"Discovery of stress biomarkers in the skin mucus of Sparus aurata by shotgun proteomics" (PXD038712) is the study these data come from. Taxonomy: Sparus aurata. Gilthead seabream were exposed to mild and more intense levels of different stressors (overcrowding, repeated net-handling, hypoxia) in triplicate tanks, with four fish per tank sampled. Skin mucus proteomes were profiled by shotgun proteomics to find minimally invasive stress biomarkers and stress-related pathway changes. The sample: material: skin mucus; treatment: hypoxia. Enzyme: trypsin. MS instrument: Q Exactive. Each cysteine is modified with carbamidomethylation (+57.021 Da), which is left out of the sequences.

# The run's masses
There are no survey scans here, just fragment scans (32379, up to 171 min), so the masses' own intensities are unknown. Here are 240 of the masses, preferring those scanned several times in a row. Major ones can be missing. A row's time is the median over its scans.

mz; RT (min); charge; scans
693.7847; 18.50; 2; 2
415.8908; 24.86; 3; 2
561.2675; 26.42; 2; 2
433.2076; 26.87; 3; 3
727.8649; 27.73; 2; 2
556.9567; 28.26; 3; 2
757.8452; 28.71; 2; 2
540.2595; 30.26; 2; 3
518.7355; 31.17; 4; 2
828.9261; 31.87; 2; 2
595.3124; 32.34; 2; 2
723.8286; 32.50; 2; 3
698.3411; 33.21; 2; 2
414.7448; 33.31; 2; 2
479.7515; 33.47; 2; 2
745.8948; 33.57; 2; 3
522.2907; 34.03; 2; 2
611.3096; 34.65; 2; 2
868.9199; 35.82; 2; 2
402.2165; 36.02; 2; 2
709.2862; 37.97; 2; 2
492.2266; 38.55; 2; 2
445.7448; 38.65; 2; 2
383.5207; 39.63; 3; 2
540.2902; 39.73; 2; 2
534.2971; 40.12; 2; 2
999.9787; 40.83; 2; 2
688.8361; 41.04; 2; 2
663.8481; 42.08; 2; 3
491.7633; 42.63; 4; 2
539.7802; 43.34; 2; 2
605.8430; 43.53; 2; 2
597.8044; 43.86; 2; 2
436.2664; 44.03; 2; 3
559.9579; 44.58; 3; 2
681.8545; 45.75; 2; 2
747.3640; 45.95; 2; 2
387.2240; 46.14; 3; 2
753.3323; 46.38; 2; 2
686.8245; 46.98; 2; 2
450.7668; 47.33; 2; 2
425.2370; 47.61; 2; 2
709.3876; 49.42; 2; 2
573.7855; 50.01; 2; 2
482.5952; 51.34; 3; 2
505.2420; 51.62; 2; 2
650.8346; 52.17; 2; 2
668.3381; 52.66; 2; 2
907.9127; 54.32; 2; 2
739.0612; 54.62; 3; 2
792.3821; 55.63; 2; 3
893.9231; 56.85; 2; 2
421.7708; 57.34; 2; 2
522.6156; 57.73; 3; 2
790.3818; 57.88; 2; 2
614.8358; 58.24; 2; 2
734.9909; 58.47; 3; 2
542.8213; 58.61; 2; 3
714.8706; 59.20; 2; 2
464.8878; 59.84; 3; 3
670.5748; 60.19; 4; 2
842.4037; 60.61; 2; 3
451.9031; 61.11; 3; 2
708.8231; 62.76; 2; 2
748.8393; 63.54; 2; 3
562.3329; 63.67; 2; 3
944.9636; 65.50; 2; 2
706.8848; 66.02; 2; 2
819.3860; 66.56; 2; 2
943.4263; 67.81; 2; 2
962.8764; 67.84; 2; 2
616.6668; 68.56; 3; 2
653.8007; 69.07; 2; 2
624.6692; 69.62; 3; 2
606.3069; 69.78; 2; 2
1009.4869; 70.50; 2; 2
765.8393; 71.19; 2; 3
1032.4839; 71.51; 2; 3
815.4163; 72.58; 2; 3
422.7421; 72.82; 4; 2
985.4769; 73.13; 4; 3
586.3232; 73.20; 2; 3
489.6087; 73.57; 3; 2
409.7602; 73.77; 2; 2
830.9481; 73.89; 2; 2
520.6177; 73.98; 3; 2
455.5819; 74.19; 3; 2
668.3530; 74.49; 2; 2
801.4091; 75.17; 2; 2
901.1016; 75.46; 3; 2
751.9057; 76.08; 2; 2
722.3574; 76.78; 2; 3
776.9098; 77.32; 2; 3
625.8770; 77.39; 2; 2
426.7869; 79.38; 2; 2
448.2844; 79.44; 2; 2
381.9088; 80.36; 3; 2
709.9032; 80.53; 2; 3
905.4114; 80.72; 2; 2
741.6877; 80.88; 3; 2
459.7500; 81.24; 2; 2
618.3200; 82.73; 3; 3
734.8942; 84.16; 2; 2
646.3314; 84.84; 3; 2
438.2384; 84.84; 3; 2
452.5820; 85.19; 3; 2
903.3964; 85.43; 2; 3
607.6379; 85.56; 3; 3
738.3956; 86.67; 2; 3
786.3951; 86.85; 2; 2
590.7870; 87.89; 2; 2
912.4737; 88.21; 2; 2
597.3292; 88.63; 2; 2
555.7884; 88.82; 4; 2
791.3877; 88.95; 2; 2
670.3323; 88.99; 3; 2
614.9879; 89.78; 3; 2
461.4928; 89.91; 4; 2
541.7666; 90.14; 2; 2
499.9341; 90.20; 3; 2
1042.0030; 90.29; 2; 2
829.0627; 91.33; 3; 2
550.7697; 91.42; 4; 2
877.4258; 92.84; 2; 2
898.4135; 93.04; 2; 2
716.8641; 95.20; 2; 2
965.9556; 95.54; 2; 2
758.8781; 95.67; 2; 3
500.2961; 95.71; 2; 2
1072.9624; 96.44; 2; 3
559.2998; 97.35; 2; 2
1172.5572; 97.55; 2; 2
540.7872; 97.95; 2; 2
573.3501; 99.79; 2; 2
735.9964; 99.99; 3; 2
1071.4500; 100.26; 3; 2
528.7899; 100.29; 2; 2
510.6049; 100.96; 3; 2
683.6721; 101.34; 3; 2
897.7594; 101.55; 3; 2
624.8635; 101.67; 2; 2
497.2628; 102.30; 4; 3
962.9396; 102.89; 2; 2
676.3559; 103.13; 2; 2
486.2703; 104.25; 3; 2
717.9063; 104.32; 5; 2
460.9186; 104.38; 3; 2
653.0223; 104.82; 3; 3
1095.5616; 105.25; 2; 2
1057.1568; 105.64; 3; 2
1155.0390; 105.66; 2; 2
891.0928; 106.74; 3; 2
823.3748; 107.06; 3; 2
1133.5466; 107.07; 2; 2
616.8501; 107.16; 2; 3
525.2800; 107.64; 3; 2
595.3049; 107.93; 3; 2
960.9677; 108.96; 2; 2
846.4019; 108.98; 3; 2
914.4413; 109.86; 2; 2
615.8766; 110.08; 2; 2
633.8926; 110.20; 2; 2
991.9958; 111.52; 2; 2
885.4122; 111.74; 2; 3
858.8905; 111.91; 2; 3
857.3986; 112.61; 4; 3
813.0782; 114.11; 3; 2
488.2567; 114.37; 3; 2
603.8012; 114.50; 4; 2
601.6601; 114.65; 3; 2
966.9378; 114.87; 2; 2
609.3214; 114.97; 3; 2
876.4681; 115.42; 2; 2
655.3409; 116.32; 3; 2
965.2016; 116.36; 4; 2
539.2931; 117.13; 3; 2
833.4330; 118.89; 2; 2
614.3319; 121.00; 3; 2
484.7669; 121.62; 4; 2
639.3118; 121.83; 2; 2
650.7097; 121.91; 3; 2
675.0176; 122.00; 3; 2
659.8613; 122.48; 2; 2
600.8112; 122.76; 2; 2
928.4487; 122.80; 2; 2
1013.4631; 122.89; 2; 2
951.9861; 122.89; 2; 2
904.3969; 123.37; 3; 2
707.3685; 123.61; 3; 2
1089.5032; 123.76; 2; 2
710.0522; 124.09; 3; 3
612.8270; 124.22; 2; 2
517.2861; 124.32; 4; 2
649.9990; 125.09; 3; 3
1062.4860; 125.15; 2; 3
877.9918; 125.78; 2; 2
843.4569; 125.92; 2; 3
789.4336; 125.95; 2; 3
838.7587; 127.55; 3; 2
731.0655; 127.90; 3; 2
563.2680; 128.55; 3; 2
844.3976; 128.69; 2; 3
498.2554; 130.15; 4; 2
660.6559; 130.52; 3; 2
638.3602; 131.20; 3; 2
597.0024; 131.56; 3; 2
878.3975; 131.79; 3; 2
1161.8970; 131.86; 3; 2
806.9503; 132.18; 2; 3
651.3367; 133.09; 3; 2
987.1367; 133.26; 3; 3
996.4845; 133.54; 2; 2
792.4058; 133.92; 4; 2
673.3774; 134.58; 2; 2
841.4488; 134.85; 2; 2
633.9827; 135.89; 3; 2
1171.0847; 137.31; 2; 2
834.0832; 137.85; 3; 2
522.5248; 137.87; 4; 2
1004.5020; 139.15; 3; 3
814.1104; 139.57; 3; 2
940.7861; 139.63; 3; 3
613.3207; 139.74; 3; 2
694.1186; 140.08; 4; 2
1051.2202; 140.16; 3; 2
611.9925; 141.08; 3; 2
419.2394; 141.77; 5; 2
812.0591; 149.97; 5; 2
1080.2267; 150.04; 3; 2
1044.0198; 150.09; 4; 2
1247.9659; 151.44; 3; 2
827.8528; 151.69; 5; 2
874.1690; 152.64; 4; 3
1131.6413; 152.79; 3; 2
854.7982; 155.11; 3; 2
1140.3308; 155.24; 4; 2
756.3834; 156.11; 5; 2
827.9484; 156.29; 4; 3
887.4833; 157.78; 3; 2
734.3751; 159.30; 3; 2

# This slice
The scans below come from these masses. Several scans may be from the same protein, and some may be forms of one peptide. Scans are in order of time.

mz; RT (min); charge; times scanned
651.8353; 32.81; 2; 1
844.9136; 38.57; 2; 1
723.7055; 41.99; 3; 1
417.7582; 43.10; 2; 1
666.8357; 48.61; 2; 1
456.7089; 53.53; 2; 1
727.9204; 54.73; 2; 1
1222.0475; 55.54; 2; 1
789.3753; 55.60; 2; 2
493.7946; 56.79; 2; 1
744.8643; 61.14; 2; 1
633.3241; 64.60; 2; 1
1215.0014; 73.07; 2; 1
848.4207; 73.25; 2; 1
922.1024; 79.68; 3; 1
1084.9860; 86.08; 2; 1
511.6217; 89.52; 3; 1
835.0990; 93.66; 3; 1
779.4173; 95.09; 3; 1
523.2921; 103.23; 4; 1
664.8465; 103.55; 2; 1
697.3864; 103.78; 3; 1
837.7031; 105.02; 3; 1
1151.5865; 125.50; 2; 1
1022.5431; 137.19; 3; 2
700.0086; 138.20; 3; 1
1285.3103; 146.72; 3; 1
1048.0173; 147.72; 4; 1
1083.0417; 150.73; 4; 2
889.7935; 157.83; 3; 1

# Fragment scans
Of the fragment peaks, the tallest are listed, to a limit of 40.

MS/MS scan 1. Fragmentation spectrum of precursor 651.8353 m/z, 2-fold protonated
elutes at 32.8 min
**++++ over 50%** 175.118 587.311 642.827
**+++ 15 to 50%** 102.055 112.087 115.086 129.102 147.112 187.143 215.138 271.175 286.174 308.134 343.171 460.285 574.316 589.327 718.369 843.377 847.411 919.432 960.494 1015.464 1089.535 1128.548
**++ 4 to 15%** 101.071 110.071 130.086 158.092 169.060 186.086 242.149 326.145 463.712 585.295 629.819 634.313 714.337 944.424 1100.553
What it could be:
1) EGRLEEETALR (prob. 0.99)
Protein: Serine/threonine-protein phosphatase (LOC115592682, A0A671XG56)
Annotation:
m/z 642.827: precursor-H2O 2+
m/z 587.311: y10 2+
m/z 175.118: y1
m/z 960.494: y8
m/z 718.369: y6
m/z 460.285: y4
m/z 1015.464: b9
m/z 847.411: y7
m/z 1128.548: b10
m/z 589.327: y5
m/z 843.377: b7
m/z 343.171: b3
m/z 286.174: internal-TAL
m/z 102.055: a1
m/z 271.175: y2-NH3
m/z 112.087: immonium R-NH3
m/z 714.337: b6
m/z 158.092: y1-NH3
m/z 1100.553: a10
m/z 585.295: b5
m/z 326.145: b3-NH3
m/z 169.060: b2-H2O
m/z 463.712: b8-H2O 2+
m/z 944.424: b8

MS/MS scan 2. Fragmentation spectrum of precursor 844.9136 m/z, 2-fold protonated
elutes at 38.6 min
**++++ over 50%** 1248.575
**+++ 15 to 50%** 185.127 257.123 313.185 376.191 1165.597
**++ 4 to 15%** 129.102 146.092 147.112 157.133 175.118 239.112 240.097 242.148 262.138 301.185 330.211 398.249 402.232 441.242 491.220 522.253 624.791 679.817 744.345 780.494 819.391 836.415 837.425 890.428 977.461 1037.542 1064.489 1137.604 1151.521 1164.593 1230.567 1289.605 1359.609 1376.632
What it could be:
1) ALQQPSSSAGSALDSGGR (prob. 0.99)
Protein: Eukaryotic translation initiation factor 4 gamma 1 (EIF4G1, A0A671XZG8)
Annotation:
m/z 1248.575: y14
m/z 257.123: internal-QQ
m/z 313.185: b3
m/z 185.127: b2
m/z 376.191: y4
m/z 819.391: y9
m/z 157.133: a2
m/z 624.791: y14 2+
m/z 977.461: y11
m/z 175.118: y1
m/z 1359.609: y15-NH3
m/z 1151.521: y13
m/z 1376.632: y15
m/z 890.428: y10
m/z 242.148: internal-LQ
m/z 1064.489: y12
m/z 441.242: b4
m/z 679.817: y15-H2O 2+
m/z 491.220: y5
m/z 1230.567: y14-H2O

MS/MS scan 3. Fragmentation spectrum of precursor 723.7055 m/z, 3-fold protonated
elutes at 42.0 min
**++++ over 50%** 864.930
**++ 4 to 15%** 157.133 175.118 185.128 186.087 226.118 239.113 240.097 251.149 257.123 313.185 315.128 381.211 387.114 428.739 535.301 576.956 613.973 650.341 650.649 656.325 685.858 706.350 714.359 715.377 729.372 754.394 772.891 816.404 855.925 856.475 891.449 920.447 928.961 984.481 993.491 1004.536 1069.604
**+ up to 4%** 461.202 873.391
Relative to scan 2, this peptide measures about 480.28 Da heavier. Recurring here: scan 2's b2, b3 and y1. Shifted by that mass, divided by the ion's charge: that scan's y4 to 856.475 (y8 here), y14 2+ to 864.930 (y18 2+ here).
What it could be:
1) ALQQPSSSAGSALDSGGRVPQR (prob. 0.90)
Protein: Eukaryotic translation initiation factor 4 gamma 1 (EIF4G1, A0A671XZG8)
Annotation:
m/z 864.930: y18 2+
m/z 157.133: a2
m/z 313.185: b3
m/z 257.123: internal-QQ
m/z 928.961: y19 2+
m/z 816.404: y17 2+
m/z 920.447: y19-NH3 2+
m/z 175.118: y1
m/z 729.372: y15 2+
m/z 185.128: b2
m/z 428.739: y8 2+
m/z 650.341: y13 2+
m/z 772.891: y16 2+
m/z 984.481: y20-NH3 2+
m/z 685.858: y14 2+
m/z 226.118: internal-QP
m/z 856.475: y8
m/z 855.925: y18-H2O 2+

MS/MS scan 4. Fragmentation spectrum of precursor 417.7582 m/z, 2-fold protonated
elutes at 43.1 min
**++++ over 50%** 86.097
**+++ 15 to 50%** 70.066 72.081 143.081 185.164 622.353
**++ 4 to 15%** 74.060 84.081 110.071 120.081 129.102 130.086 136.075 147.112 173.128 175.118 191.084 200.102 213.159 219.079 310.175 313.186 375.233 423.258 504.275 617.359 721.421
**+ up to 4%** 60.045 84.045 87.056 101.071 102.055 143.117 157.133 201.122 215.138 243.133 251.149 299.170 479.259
What it could be:
1) LVAQLYK (prob. 0.99)
Protein: Citrate synthase (CS, A0A0B4KJH3)
Annotation:
m/z 86.097: immonium L/I
m/z 185.164: a2
m/z 72.081: immonium V
m/z 622.353: y5
m/z 200.102: internal-AQ
m/z 129.102: y1-H2O
m/z 147.112: y1
m/z 313.186: internal-AQL
m/z 84.081: immonium K-NH3
m/z 310.175: y2
m/z 213.159: b2
m/z 136.075: immonium Y
m/z 130.086: y1-NH3
m/z 721.421: y6
m/z 423.258: y3
m/z 84.045: immonium Q-NH3
m/z 299.170: internal-VAQ
m/z 101.071: immonium Q

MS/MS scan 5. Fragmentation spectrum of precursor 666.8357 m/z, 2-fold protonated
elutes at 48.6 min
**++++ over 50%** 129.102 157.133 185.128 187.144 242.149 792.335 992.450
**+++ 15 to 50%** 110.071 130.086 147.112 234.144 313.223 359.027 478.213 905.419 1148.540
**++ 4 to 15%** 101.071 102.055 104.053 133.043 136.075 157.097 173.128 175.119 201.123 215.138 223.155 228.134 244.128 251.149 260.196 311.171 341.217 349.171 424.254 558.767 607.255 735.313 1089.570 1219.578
What it could be:
1) LAGVSLGQEEDSK (prob. 0.99)
Protein: Ubiquitin-conjugating enzyme E2 variant 3-like (uevld, A0A671XVE8)
Annotation:
m/z 992.450: y9
m/z 129.102: y1-H2O
m/z 792.335: y7
m/z 242.149: b3
m/z 185.128: b2
m/z 157.133: a2
m/z 313.223: a4
m/z 147.112: y1
m/z 1148.540: y11
m/z 905.419: y8
m/z 234.144: y2
m/z 130.086: y1-NH3
m/z 478.213: y4
m/z 607.255: y5
m/z 101.071: immonium Q
m/z 228.134: internal-AGV
m/z 173.128: internal-SL-CO
m/z 349.171: y3
m/z 201.123: internal-SL
m/z 157.097: internal-GV
m/z 244.128: internal-GVS
m/z 1219.578: y12
m/z 102.055: immonium E
m/z 341.217: b4
m/z 735.313: y6

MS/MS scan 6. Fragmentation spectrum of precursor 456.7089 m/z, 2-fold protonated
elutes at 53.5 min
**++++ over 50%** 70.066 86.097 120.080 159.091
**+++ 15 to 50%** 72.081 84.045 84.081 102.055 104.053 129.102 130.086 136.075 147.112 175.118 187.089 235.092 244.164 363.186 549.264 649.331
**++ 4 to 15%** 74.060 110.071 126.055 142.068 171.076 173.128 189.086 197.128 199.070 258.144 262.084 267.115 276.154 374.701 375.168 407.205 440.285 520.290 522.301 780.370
What it could be:
1) ESFWSEK (prob. 0.98)
Protein: Caspase a (LOC115594230, A0A671UXN2)
Annotation:
m/z 120.080: immonium F
m/z 159.091: immonium W
m/z 363.186: y3
m/z 147.112: y1
m/z 129.102: y1-H2O
m/z 84.081: immonium K-NH3
m/z 549.264: y4
m/z 102.055: a1
m/z 84.045: immonium E-H2O
m/z 130.086: y1-NH3
m/z 189.086: a2
m/z 258.144: y2-H2O
m/z 276.154: y2
m/z 199.070: b2-H2O

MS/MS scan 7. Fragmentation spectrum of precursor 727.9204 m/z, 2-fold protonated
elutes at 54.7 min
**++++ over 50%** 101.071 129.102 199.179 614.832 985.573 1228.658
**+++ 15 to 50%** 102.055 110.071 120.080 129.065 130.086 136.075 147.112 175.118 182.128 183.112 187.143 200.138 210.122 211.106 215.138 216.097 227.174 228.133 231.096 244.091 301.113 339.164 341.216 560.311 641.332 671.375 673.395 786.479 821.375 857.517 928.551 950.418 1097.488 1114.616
What it could be:
1) IINEGAAILRQEK (prob. 0.99)
Protein: Serine/threonine-protein phosphatase (LOC115592682, A0A671XG56)
Annotation:
m/z 199.179: a2
m/z 1228.658: y11
m/z 985.573: y9
m/z 614.832: y11 2+
m/z 129.102: y1-H2O
m/z 101.071: immonium Q
m/z 227.174: b2
m/z 147.112: y1
m/z 200.138: internal-IN-CO
m/z 857.517: y7
m/z 671.375: y12 2+
m/z 1114.616: y10
m/z 786.479: y6
m/z 244.091: internal-NE
m/z 228.133: internal-IN
m/z 673.395: y5
m/z 341.216: b3
m/z 102.055: immonium E
m/z 928.551: y8
m/z 130.086: y1-NH3
m/z 560.311: y4
m/z 129.065: internal-GA
m/z 216.097: internal-NE-CO
m/z 301.113: internal-NEG

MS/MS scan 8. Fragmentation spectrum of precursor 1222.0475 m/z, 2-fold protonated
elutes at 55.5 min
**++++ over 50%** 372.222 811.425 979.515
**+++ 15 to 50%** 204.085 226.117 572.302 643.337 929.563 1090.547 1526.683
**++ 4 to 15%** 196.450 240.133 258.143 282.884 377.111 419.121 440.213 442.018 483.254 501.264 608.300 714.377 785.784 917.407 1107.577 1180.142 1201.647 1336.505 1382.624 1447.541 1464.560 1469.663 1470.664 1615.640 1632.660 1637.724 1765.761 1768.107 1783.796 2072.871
What it could be:
1) LGLSCEEQGSCDQPAPAAAEPQK (prob. 0.98)
Protein: Caspase a (LOC115594230, A0A671UXN2)
Annotation:
m/z 372.222: y3
m/z 811.425: y8
m/z 979.515: y10
m/z 1526.683: y15
m/z 226.117: internal-QP
m/z 643.337: y6
m/z 1090.547: y11-NH3
m/z 572.302: y5
m/z 440.213: internal-PAAAE
m/z 501.264: y4
m/z 1107.577: y11
m/z 1470.664: y14 iso1
m/z 1382.624: y13
m/z 483.254: y4-H2O
m/z 258.143: y2-NH3
m/z 419.121: internal-CEE
m/z 1464.560: b13
m/z 917.407: b8
m/z 1469.663: y14
m/z 240.133: internal-APA
m/z 1765.761: y17-H2O
m/z 1336.505: b12
m/z 377.111: internal-SCE
m/z 1615.640: b15-NH3
m/z 1783.796: y17
m/z 1632.660: b15
m/z 1637.724: y16-NH3
m/z 2072.871: y19
m/z 1447.541: b13-NH3
m/z 714.377: y7

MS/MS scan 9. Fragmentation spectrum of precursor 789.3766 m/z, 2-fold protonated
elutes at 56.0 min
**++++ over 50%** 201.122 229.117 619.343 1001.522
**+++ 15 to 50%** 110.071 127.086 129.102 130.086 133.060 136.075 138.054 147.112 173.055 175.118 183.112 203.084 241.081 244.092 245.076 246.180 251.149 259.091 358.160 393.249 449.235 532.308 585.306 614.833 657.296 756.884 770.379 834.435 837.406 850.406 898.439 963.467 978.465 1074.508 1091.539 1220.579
What it could be:
1) IDEEQENTPEFVK (prob. 0.90)
Protein: Family with sequence similarity 107 member B (fam107b, A0A671VKJ3)
Annotation:
m/z 229.117: b2
m/z 619.343: y5
m/z 201.122: a2
m/z 129.102: y1-H2O
m/z 147.112: y1
m/z 963.467: y8
m/z 130.086: y1-NH3
m/z 834.435: y7
m/z 1091.539: y9
m/z 358.160: b3
m/z 1074.508: y9-NH3
m/z 1220.579: y10
m/z 393.249: y3
m/z 246.180: y2

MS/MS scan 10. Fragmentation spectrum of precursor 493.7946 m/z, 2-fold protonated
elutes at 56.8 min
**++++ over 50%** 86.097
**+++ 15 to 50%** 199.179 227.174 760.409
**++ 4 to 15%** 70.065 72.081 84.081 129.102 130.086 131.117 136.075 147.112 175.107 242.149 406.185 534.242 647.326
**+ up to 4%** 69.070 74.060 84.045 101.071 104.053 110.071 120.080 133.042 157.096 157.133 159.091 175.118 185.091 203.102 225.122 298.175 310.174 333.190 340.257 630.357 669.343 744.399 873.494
What it could be:
1) IIIIQACR (prob. 0.99)
Protein: Caspase a (LOC115594230, A0A671UXN2)
Annotation:
m/z 86.097: immonium L/I
m/z 199.179: a2
m/z 760.409: y6
m/z 227.174: b2
m/z 647.326: y5
m/z 534.242: y4
m/z 242.149: internal-IQ
m/z 406.185: y3
m/z 175.118: y1
m/z 84.045: immonium Q-NH3
m/z 340.257: b3
m/z 101.071: immonium Q
m/z 873.494: y7
m/z 133.042: immonium C(cam)

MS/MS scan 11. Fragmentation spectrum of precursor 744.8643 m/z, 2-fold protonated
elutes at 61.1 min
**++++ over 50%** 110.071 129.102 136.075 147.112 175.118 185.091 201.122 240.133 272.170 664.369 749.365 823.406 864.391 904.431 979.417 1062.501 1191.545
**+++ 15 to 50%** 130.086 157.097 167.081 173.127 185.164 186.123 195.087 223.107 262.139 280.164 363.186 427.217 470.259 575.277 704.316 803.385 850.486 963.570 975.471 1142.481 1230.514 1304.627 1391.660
What it could be:
1) PSLESATVEAEEAR (prob. 0.99)
Protein: Serine/threonine-protein phosphatase (LOC115592682, A0A671XG56)
Annotation:
m/z 1062.501: y10
m/z 185.091: b2
m/z 904.431: y8
m/z 175.118: y1
m/z 1191.545: y11
m/z 167.081: b2-H2O
m/z 975.471: y9
m/z 704.316: y6
m/z 280.164: b3-H2O
m/z 427.217: b4
m/z 1304.627: y12
m/z 1391.660: y13
m/z 157.097: a2
m/z 803.385: y7
m/z 575.277: y5

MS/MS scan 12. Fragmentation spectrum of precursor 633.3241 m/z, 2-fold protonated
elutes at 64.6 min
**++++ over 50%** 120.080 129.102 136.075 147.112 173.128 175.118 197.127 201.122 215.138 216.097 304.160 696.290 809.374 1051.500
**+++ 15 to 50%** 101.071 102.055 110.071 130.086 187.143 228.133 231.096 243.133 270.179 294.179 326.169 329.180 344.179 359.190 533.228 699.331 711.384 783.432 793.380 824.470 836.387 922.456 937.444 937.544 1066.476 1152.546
What it could be:
1) ITELLYNDER (prob. 0.99)
Protein: Leucine rich pentatricopeptide repeat containing (LRPPRC, A0A671YBL8)
Annotation:
m/z 136.075: immonium Y
m/z 696.290: y5
m/z 809.374: y6
m/z 175.118: y1
m/z 197.127: b2-H2O
m/z 304.160: y2
m/z 215.138: b2
m/z 1051.500: y8
m/z 344.179: b3
m/z 922.456: y7
m/z 187.143: a2
m/z 326.169: b3-H2O
m/z 102.055: immonium E
m/z 231.096: internal-TE
m/z 533.228: y4
m/z 1152.546: y9
m/z 243.133: internal-EL

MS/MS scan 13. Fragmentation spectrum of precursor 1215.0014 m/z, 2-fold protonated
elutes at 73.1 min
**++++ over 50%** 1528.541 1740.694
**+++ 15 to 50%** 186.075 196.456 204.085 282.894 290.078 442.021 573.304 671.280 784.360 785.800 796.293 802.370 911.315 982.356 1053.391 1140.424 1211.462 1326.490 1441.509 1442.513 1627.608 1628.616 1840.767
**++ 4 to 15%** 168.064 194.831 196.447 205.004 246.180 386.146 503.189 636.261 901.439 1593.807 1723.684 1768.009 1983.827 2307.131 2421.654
What it could be:
1) GVECGSVLVSDDASAADCCDDVK (prob. 0.99)
Protein: Caspase a (LOC115594230, A0A671UXN2)
Annotation:
m/z 1528.541: y14
m/z 1740.694: y16
m/z 1628.616: y15 iso1
m/z 796.293: y6
m/z 1627.608: y15
m/z 982.356: y8
m/z 1211.462: y11
m/z 1053.391: y9
m/z 911.315: y7
m/z 671.280: b7-H2O
m/z 1140.424: y10
m/z 290.078: internal-EC
m/z 1326.490: y12
m/z 1442.513: y13 iso1
m/z 784.360: b8-H2O
m/z 1441.509: y13
m/z 802.370: b8
m/z 246.180: y2
m/z 1983.827: y19
m/z 901.439: b9
m/z 503.189: b5
m/z 636.261: y5
m/z 1723.684: y16-NH3

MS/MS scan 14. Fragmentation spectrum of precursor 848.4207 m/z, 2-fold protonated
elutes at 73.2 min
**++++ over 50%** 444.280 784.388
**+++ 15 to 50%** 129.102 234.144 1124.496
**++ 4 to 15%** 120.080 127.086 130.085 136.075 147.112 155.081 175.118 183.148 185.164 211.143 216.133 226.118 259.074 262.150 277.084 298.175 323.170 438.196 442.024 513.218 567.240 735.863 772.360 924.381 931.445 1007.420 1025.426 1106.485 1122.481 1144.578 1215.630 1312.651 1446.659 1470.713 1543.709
What it could be:
1) GAPPQDEGWNTVPISK (prob. 0.90)
Protein: Eukaryotic translation initiation factor 4 gamma 1 (EIF4G1, A0A671XZG8)
Annotation:
m/z 784.388: y14 2+
m/z 444.280: y4
m/z 234.144: y2
m/z 129.102: y1-H2O
m/z 147.112: y1
m/z 438.196: internal-PPQD
m/z 298.175: internal-TVP
m/z 226.118: b3
m/z 183.148: internal-PI-CO
m/z 735.863: y13 2+
m/z 130.085: y1-NH3
m/z 216.133: y2-H2O
m/z 567.240: internal-PPQDE
m/z 1470.713: y13
m/z 323.170: b4
m/z 211.143: internal-PI

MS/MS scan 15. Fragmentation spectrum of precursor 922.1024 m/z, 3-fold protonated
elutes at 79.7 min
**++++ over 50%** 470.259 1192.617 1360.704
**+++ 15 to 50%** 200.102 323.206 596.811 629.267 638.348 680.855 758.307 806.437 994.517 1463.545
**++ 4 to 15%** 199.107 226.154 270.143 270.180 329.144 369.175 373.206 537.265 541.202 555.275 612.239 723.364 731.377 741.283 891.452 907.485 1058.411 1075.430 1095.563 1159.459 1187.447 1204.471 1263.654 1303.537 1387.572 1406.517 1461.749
What it could be:
1) AQENWESTEEVTPAPTSTPAPAPPKE (prob. 0.99)
Protein: ubiquitinyl hydrolase 1 (USP9X, A0A671XWB2)
Annotation:
m/z 470.259: y4
m/z 1360.704: y14
m/z 1192.617: y12
m/z 596.811: y12 2+
m/z 806.437: y8
m/z 638.348: y6
m/z 758.307: b6
m/z 200.102: b2
m/z 323.206: internal-PPK
m/z 680.855: y14 2+
m/z 629.267: b5
m/z 994.517: y10
m/z 199.107: internal-TP
m/z 1204.471: b10
m/z 907.485: y9
m/z 731.377: y15 2+
m/z 1461.749: y15
m/z 1058.411: b9-NH3
m/z 373.206: y3
m/z 1187.447: b10-NH3
m/z 1263.654: y13
m/z 1095.563: y11
m/z 270.143: internal-TPA
m/z 329.144: b3
m/z 1303.537: b11
m/z 226.154: internal-PK
m/z 741.283: b6-NH3
m/z 612.239: b5-NH3
m/z 1075.430: b9
m/z 555.275: internal-PAPTST

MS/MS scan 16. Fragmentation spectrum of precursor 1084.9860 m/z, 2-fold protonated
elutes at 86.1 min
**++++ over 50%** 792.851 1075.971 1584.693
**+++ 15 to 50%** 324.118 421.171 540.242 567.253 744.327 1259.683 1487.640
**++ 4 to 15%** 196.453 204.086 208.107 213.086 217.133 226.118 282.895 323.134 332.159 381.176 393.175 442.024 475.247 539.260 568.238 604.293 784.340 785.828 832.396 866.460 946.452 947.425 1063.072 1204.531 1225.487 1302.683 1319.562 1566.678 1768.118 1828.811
What it could be:
1) QPDPFPPADEENLDEDNVK (prob. 0.99)
Protein: Caspase a (LOC115594230, A0A671UXN2)
Annotation:
m/z 792.851: y14 2+
m/z 1584.693: y14
m/z 1075.971: precursor-H2O 2+
m/z 1487.640: y13
m/z 421.171: b4-NH3
m/z 324.118: b3-NH3
m/z 567.253: b5-H2O
m/z 744.327: y13 2+
m/z 1204.531: y10
m/z 381.176: internal-PPAD
m/z 1319.562: y11
m/z 1828.811: y16
m/z 323.134: b3-H2O
m/z 226.118: b2
m/z 784.340: y14-NH3 2+
m/z 213.086: internal-PD
m/z 208.107: b2-H2O
m/z 947.425: b9-H2O
m/z 568.238: b5-NH3
m/z 604.293: y5
m/z 1566.678: y14-H2O
m/z 475.247: y4
m/z 832.396: y7
m/z 946.452: y8

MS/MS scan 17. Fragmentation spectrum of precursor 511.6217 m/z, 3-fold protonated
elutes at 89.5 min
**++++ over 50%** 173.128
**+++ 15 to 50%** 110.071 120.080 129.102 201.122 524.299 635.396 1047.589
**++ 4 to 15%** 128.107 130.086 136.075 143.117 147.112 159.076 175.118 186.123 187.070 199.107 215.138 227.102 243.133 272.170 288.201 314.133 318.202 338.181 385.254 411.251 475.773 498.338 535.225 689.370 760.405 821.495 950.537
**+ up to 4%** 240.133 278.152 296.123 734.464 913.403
What it could be:
1) SLEGVPESVHLLPR (prob. 0.99)
Protein: Cullin 7 (CUL7, A0A671YEL9)
Annotation:
m/z 173.128: a2
m/z 524.299: y9 2+
m/z 201.122: b2
m/z 110.071: immonium H
m/z 1047.589: y9
m/z 635.396: y5
m/z 187.070: internal-EG
m/z 821.495: y7
m/z 159.076: internal-EG-CO
m/z 227.102: internal-PE
m/z 175.118: y1
m/z 272.170: y2
m/z 498.338: y4
m/z 199.107: internal-PE-CO
m/z 215.138: internal-LE-CO
m/z 314.133: internal-PES
m/z 385.254: y3
m/z 243.133: internal-LE
m/z 950.537: y8
m/z 318.202: y5 2+
m/z 411.251: y7 2+
m/z 475.773: y8 2+
m/z 734.464: y6
m/z 296.123: internal-PES-H2O

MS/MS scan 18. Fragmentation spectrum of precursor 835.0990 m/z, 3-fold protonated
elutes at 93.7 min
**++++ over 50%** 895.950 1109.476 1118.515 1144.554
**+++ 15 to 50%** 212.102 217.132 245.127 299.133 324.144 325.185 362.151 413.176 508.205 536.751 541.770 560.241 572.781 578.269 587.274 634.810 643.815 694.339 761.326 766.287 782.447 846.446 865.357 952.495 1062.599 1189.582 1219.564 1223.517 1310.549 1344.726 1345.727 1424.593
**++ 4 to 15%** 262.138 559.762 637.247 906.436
What it could be:
1) SSTPNLLPEGGETSAPAHASLTLPR (prob. 0.60)
Protein: RAS protein activator like 3 (rasal3, A0A671TG21), if the peptide is right
Annotation:
m/z 895.950: y18 2+
m/z 1062.599: y10
m/z 952.495: y19 2+

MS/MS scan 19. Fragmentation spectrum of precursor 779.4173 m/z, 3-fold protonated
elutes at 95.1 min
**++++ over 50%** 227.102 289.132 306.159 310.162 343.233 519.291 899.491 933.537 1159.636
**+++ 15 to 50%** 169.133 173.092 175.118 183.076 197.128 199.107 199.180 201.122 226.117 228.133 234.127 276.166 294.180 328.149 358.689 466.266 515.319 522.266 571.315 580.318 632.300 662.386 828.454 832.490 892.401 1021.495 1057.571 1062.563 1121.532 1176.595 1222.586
What it could be: unassigned

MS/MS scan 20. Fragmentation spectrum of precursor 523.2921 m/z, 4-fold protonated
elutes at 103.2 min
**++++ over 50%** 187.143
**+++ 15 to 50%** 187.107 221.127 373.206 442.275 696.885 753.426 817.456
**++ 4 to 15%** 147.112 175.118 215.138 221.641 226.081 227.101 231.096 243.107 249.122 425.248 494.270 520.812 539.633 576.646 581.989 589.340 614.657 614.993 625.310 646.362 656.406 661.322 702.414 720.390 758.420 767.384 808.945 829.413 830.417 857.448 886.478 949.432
What it could be:
1) TLNQQLTNHIRDTLPGLR (prob. 0.99)
Protein: Dynamin-2 (DNM2, A0A671YUL6)
Annotation:
m/z 187.143: a2
m/z 753.426: y13 2+
m/z 817.456: y14 2+
m/z 696.885: y12 2+
m/z 442.275: y4
m/z 215.138: b2
m/z 646.362: y11 2+
m/z 175.118: y1
m/z 808.945: y14-NH3 2+
m/z 243.107: internal-NQ
m/z 589.340: y10 2+
m/z 520.812: y9 2+
m/z 221.641: y4 2+
m/z 656.406: y6
m/z 425.248: y4-NH3

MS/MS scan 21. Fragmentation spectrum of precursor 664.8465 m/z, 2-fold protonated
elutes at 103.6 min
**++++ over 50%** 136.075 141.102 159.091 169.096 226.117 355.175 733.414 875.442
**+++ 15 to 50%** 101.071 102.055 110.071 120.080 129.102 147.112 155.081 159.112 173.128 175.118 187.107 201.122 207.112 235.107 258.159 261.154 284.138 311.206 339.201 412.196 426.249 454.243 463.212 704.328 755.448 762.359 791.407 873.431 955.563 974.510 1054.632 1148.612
What it could be:
1) PAWVIGELSDNK (prob. 0.99)
Protein: Ubiquitin-conjugating enzyme E2 variant 3-like (uevld, A0A671XVE8)
Annotation:
m/z 159.091: immonium W
m/z 355.175: b3
m/z 169.096: b2
m/z 141.102: a2
m/z 875.442: y8
m/z 762.359: y7
m/z 129.102: y1-H2O
m/z 454.243: b4
m/z 147.112: y1
m/z 261.154: y2
m/z 974.510: y9
m/z 463.212: y4
m/z 426.249: a4
m/z 102.055: immonium E

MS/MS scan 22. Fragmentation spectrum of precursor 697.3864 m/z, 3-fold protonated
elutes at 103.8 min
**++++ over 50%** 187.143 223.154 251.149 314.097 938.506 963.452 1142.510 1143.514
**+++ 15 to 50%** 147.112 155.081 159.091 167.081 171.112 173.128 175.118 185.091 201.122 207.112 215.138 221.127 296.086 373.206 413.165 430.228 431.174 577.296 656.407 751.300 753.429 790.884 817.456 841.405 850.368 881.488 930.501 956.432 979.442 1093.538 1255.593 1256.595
The same neutral mass as scan 20, at another charge. Recurring here: scan 20's b2, y1, y6, y13 2+ and y14 2+.
What it could be:
1) TLNQQLTNHIRDTLPGLR (prob. 0.90)
Protein: Dynamin-2 (DNM2, A0A671YUL6)
Annotation:
m/z 187.143: a2
m/z 938.506: y16 2+
m/z 817.456: y14 2+
m/z 753.429: y13 2+
m/z 215.138: b2
m/z 175.118: y1
m/z 881.488: y15 2+
m/z 656.407: y6

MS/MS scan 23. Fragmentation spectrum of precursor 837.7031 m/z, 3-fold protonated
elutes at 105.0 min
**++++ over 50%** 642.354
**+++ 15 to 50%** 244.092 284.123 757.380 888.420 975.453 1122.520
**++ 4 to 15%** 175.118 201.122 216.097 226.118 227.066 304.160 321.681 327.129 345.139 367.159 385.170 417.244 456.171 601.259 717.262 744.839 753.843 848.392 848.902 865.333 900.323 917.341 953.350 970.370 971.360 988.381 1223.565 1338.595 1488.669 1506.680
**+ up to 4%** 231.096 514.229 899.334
What it could be:
1) DQTENEEAAP[Oxidation]ADTFSMDPQLER with an M+1 precursor (prob. 0.90)
Protein: Dynamin-2 (DNM2, A0A671YUL6)
Annotation:
m/z 642.354: y5
m/z 975.453: y8
m/z 757.380: y6
m/z 888.420: y7
m/z 244.092: b2
m/z 1122.520: y9
m/z 988.381: b9
m/z 175.118: y1
m/z 385.170: internal-EAAP[Oxidation]
m/z 971.360: b9-NH3
m/z 970.370: b9-H2O
m/z 304.160: y2
m/z 1223.565: y10
m/z 1338.595: y11
m/z 321.681: y5 2+
m/z 717.262: b6
m/z 345.139: b3
m/z 227.066: b2-NH3
m/z 417.244: y3
m/z 456.171: b4-H2O
m/z 327.129: b3-H2O
m/z 917.341: b8
m/z 216.097: a2
m/z 226.118: internal-PQ
m/z 900.323: b8-NH3
m/z 899.334: b8-H2O
m/z 231.096: internal-TE

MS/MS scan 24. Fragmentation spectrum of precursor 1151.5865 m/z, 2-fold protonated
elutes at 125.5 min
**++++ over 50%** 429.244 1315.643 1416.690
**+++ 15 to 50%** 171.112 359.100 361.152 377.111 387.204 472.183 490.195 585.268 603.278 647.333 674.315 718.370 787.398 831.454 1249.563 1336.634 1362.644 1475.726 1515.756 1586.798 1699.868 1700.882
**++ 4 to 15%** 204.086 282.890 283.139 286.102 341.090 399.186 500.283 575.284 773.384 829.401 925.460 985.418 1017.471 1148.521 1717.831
What it could be:
1) ESCLILAVTPANSDLANSDALK (prob. 0.90)
Protein: Dynamin-2 (DNM2, A0A671YUL6)
Annotation:
m/z 1315.643: y13
m/z 1416.690: y14
m/z 1515.756: y15
m/z 1586.798: y16
m/z 490.195: b4
m/z 359.100: b3-H2O
m/z 377.111: b3
m/z 1700.882: y17 iso1
m/z 603.278: b5
m/z 472.183: b4-H2O
m/z 1699.868: y17
m/z 718.370: y7
m/z 585.268: b5-H2O
m/z 361.152: internal-SCL
m/z 831.454: y8
m/z 647.333: y6
m/z 787.398: b7
m/z 171.112: internal-AV
m/z 387.204: internal-CLI
m/z 283.139: internal-PAN
m/z 575.284: a5

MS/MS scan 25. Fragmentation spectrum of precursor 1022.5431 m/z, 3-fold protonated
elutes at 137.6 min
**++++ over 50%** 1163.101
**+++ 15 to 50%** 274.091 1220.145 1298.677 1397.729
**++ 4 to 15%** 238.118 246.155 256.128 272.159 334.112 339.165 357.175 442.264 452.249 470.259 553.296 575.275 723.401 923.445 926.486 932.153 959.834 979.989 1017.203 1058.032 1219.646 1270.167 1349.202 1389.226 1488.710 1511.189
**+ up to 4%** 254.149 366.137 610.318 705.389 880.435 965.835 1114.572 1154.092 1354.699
What it could be:
1) GLTPTGTLPLGVLSGGRPSLESATVEAEEAR (prob. 0.90)
Protein: Serine/threonine-protein phosphatase (LOC115592682, A0A671XG56)
Annotation:
m/z 1163.101: y23 2+
m/z 1397.729: y28 2+
m/z 1220.145: y24 2+ iso1
m/z 1298.677: y26 2+
m/z 932.153: y28 3+
m/z 1219.646: y24 2+
m/z 1058.032: y21 2+
m/z 1349.202: y27 2+
m/z 357.175: internal-TPTG
m/z 979.989: y19 2+
m/z 452.249: b5-H2O
m/z 470.259: b5
m/z 1270.167: y25 2+
m/z 723.401: b8-H2O
m/z 246.155: y2
m/z 272.159: b3
m/z 923.445: y18 2+
m/z 442.264: a5
m/z 238.118: internal-PTG-H2O
m/z 1389.226: y28-NH3 2+
m/z 1488.710: y14
m/z 575.275: y5
m/z 256.128: internal-PTG
m/z 965.835: y29 3+
m/z 1114.572: y22 2+
m/z 610.318: b7-H2O
m/z 1154.092: y23-H2O 2+
m/z 254.149: b3-H2O

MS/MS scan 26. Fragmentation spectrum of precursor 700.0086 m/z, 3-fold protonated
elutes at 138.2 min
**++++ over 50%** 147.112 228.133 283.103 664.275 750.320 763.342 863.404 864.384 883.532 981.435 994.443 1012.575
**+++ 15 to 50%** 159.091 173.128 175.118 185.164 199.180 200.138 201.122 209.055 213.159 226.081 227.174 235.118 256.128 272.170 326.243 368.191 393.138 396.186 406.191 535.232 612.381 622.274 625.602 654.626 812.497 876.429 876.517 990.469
What it could be: no peptide assigned

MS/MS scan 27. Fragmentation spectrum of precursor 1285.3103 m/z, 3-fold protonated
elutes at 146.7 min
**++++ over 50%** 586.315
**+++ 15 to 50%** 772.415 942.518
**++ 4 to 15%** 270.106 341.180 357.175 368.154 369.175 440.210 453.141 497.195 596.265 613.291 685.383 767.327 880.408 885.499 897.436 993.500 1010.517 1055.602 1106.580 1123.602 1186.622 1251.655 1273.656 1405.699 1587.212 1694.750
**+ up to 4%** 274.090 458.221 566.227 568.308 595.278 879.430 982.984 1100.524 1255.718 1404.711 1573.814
What it could be:
1) QQQEVNGILLQSLDDQETELDDSSLIGLSVPGDVAK (prob. 0.90)
Protein: Cullin 7 (CUL7, A0A671YEL9)
Annotation:
m/z 586.315: y6
m/z 942.518: y10
m/z 772.415: y8
m/z 685.383: y7
m/z 1055.602: y11
m/z 270.106: internal-PGD
m/z 1010.517: b9
m/z 897.436: b8
m/z 497.195: b4-NH3
m/z 369.175: internal-VPGD
m/z 880.408: b8-NH3
m/z 993.500: b9-NH3
m/z 440.210: internal-PGDVA
m/z 885.499: y9
m/z 1106.580: b10-NH3
m/z 613.291: b5
m/z 341.180: internal-SVPG
m/z 368.154: b3-NH3
m/z 1251.655: b11
m/z 767.327: b7-NH3
m/z 357.175: internal-QEV
m/z 596.265: b5-NH3
m/z 1123.602: b10
m/z 1255.718: y13
m/z 595.278: b5-H2O
m/z 568.308: y6-H2O
m/z 879.430: b8-H2O

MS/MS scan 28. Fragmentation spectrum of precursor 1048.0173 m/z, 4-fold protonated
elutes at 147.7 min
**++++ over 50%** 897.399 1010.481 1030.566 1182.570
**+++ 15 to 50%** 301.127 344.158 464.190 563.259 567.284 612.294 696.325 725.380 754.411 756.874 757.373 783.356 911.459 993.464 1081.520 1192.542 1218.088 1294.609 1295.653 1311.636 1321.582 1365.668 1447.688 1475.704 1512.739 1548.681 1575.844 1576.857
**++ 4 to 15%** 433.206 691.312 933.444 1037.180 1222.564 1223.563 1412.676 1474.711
What it could be:
1) AALPSHVVTM[Oxidation]LDNFPTNLHPMSQFSAAITALNSESSFAR (prob. 0.90)
Protein: Citrate synthase (CS, A0A0B4KJH3)
Annotation:
m/z 897.399: y8
m/z 1010.481: y9
m/z 1182.570: y11
m/z 1081.520: y10
m/z 783.356: y7
m/z 757.373: b14 2+ iso1
m/z 756.874: b14 2+
m/z 696.325: y6
m/z 1447.688: b27 2+
m/z 1512.739: b14
m/z 567.284: y5
m/z 1365.668: b13
m/z 1295.653: y12
m/z 993.464: y9-NH3
m/z 1412.676: y26 2+

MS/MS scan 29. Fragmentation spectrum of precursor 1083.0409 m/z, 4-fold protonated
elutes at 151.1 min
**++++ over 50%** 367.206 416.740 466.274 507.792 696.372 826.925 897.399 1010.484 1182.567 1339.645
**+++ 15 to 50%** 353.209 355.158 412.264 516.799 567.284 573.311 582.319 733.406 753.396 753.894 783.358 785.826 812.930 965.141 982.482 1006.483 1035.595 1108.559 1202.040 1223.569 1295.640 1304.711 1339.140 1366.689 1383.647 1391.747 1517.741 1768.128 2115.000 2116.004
Against scan 28, the neutral mass is about 140.09 Da heavier. Shared peaks include scan 28's y5, y7, y8, y9, y11 and y12. Moved by the same mass, divided by the ion's charge: that scan's b14 2+ to 826.925 (b15 2+ here), b27 2+ to 1517.741 (b28 2+ here).
What it could be:
1) RAALPSHVVTMLDNFPTNLHPMSQFSAAITALNSESSFAR (prob. 0.90)
Protein: Citrate synthase (CS, A0A0B4KJH3)
Annotation:
m/z 1182.567: y11
m/z 897.399: y8
m/z 507.792: b10-H2O 2+
m/z 826.925: b15 2+
m/z 1010.484: y9
m/z 416.740: b8 2+
m/z 367.206: b7 2+
m/z 1339.645: y25 2+ iso1
m/z 696.372: b13 2+
m/z 466.274: b9 2+
m/z 573.311: b11-H2O 2+
m/z 753.894: b14 2+ iso1
m/z 783.358: y7
m/z 516.799: b10 2+
m/z 753.396: b14 2+
m/z 1339.140: y25 2+
m/z 2116.004: y20 iso1
m/z 1295.640: y12
m/z 1517.741: b28 2+
m/z 1391.747: b13
m/z 733.406: b7
m/z 567.284: y5
m/z 582.319: b11 2+
m/z 1366.689: y13
m/z 412.264: b4
m/z 2115.000: y20

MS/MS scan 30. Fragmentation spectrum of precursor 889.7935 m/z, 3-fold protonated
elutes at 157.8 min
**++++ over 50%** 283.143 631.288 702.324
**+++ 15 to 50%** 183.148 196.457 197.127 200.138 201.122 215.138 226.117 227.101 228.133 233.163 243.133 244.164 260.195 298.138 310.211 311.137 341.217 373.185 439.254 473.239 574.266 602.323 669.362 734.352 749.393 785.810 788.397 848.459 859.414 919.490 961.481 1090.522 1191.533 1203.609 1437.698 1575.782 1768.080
What it could be:
1) YFLPVIEMVPQFLENLTDEELK (prob. 0.90)
Protein: ubiquitinyl hydrolase 1 (USP9X, A0A671XWB2)
Annotation:
m/z 283.143: a2
m/z 311.137: b2
m/z 1575.782: y13
m/z 1090.522: y9
m/z 734.352: y6
m/z 439.254: internal-PVIE
m/z 1203.609: y10
m/z 961.481: y8
m/z 373.185: internal-PQF
m/z 669.362: internal-PVIEMV
m/z 310.211: internal-LPV
m/z 260.195: y2
m/z 473.239: internal-VIEM
m/z 788.397: y13 2+

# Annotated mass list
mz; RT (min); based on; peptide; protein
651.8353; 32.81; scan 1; EGRLEEETALR; Serine/threonine-protein phosphatase (A0A671XG56)
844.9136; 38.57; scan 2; ALQQPSSSAGSALDSGGR; EIF4G1
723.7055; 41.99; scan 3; ALQQPSSSAGSALDSGGRVPQR; EIF4G1
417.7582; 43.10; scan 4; LVAQLYK; Citrate synthase (A0A0B4KJH3)
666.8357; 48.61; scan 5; LAGVSLGQEEDSK; uevld
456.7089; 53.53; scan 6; ESFWSEK; Caspase a (A0A671UXN2)
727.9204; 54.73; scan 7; IINEGAAILRQEK; Serine/threonine-protein phosphatase (A0A671XG56)
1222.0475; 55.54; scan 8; LGLSCEEQGSCDQPAPAAAEPQK; Caspase a (A0A671UXN2)
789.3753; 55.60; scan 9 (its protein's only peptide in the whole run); IDEEQENTPEFVK; fam107b (rests on one peptide)
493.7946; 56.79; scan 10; IIIIQACR; Caspase a (A0A671UXN2)
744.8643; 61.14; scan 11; PSLESATVEAEEAR; Serine/threonine-protein phosphatase (A0A671XG56)
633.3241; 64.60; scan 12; ITELLYNDER; LRPPRC
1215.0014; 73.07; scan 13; GVECGSVLVSDDASAADCCDDVK; Caspase a (A0A671UXN2)
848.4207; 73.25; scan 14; GAPPQDEGWNTVPISK; EIF4G1
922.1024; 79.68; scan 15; AQENWESTEEVTPAPTSTPAPAPPKE; USP9X
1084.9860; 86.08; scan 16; QPDPFPPADEENLDEDNVK; Caspase a (A0A671UXN2)
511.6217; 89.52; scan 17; SLEGVPESVHLLPR; CUL7
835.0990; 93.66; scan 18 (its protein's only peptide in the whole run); SSTPNLLPEGGETSAPAHASLTLPR (uncertain); rasal3, if the peptide is right (rests on one peptide)
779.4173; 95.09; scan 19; not assigned; -
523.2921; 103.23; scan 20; TLNQQLTNHIRDTLPGLR; DNM2
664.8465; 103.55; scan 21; PAWVIGELSDNK; uevld
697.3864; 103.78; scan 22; TLNQQLTNHIRDTLPGLR; DNM2
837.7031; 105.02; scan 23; DQTENEEAAP[Oxidation]ADTFSMDPQLER with an M+1 precursor; DNM2
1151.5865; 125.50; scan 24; ESCLILAVTPANSDLANSDALK; DNM2
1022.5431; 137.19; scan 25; GLTPTGTLPLGVLSGGRPSLESATVEAEEAR; Serine/threonine-protein phosphatase (A0A671XG56)
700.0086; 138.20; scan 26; not assigned; -
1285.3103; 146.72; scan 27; QQQEVNGILLQSLDDQETELDDSSLIGLSVPGDVAK; CUL7
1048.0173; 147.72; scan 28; AALPSHVVTM[Oxidation]LDNFPTNLHPMSQFSAAITALNSESSFAR; Citrate synthase (A0A0B4KJH3)
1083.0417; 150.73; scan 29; RAALPSHVVTMLDNFPTNLHPMSQFSAAITALNSESSFAR; Citrate synthase (A0A0B4KJH3)
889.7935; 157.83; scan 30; YFLPVIEMVPQFLENLTDEELK; USP9X

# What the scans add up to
- Scans 1, 7, 11 and 25: 4 peptides of Serine/threonine-protein phosphatase (LOC115592682, A0A671XG56). These scans cover residues 56-79 and 429-459 of its 520 residues.
- Scans 2, 3 and 14: 3 peptides of Eukaryotic translation initiation factor 4 gamma 1 (EIF4G1, A0A671XZG8). These scans cover residues 1173-1188 and 1257-1278 of its 1745 residues.
- Scans 4, 28 and 29: 3 peptides of Citrate synthase (CS, A0A0B4KJH3). These scans cover residues 147-186 and 379-385 of its 469 residues.
- Scans 5 and 21: 2 peptides of Ubiquitin-conjugating enzyme E2 variant 3-like (uevld, A0A671XVE8). These scans cover residues 334-345 and 441-453 of its 470 residues.
- Scans 6, 8, 10, 13 and 16: 5 peptides of Caspase a (LOC115594230, A0A671UXN2). These scans cover residues 87-109, 122-128 and 267-316 of its 403 residues.
- Scans 15 and 30: 2 peptides of ubiquitinyl hydrolase 1 (USP9X, A0A671XWB2). These scans cover residues 278-299 and 2591-2616 of its 2616 residues.
- Scans 17 and 27: 2 peptides of Cullin 7 (CUL7, A0A671YEL9). These scans cover residues 630-665 and 1953-1966 of its 2654 residues.
- Scans 20, 22, 23 and 24: 3 peptides of Dynamin-2 (DNM2, A0A671YUL6). These scans cover residues 167-188, 280-297 and 647-668 of its 889 residues.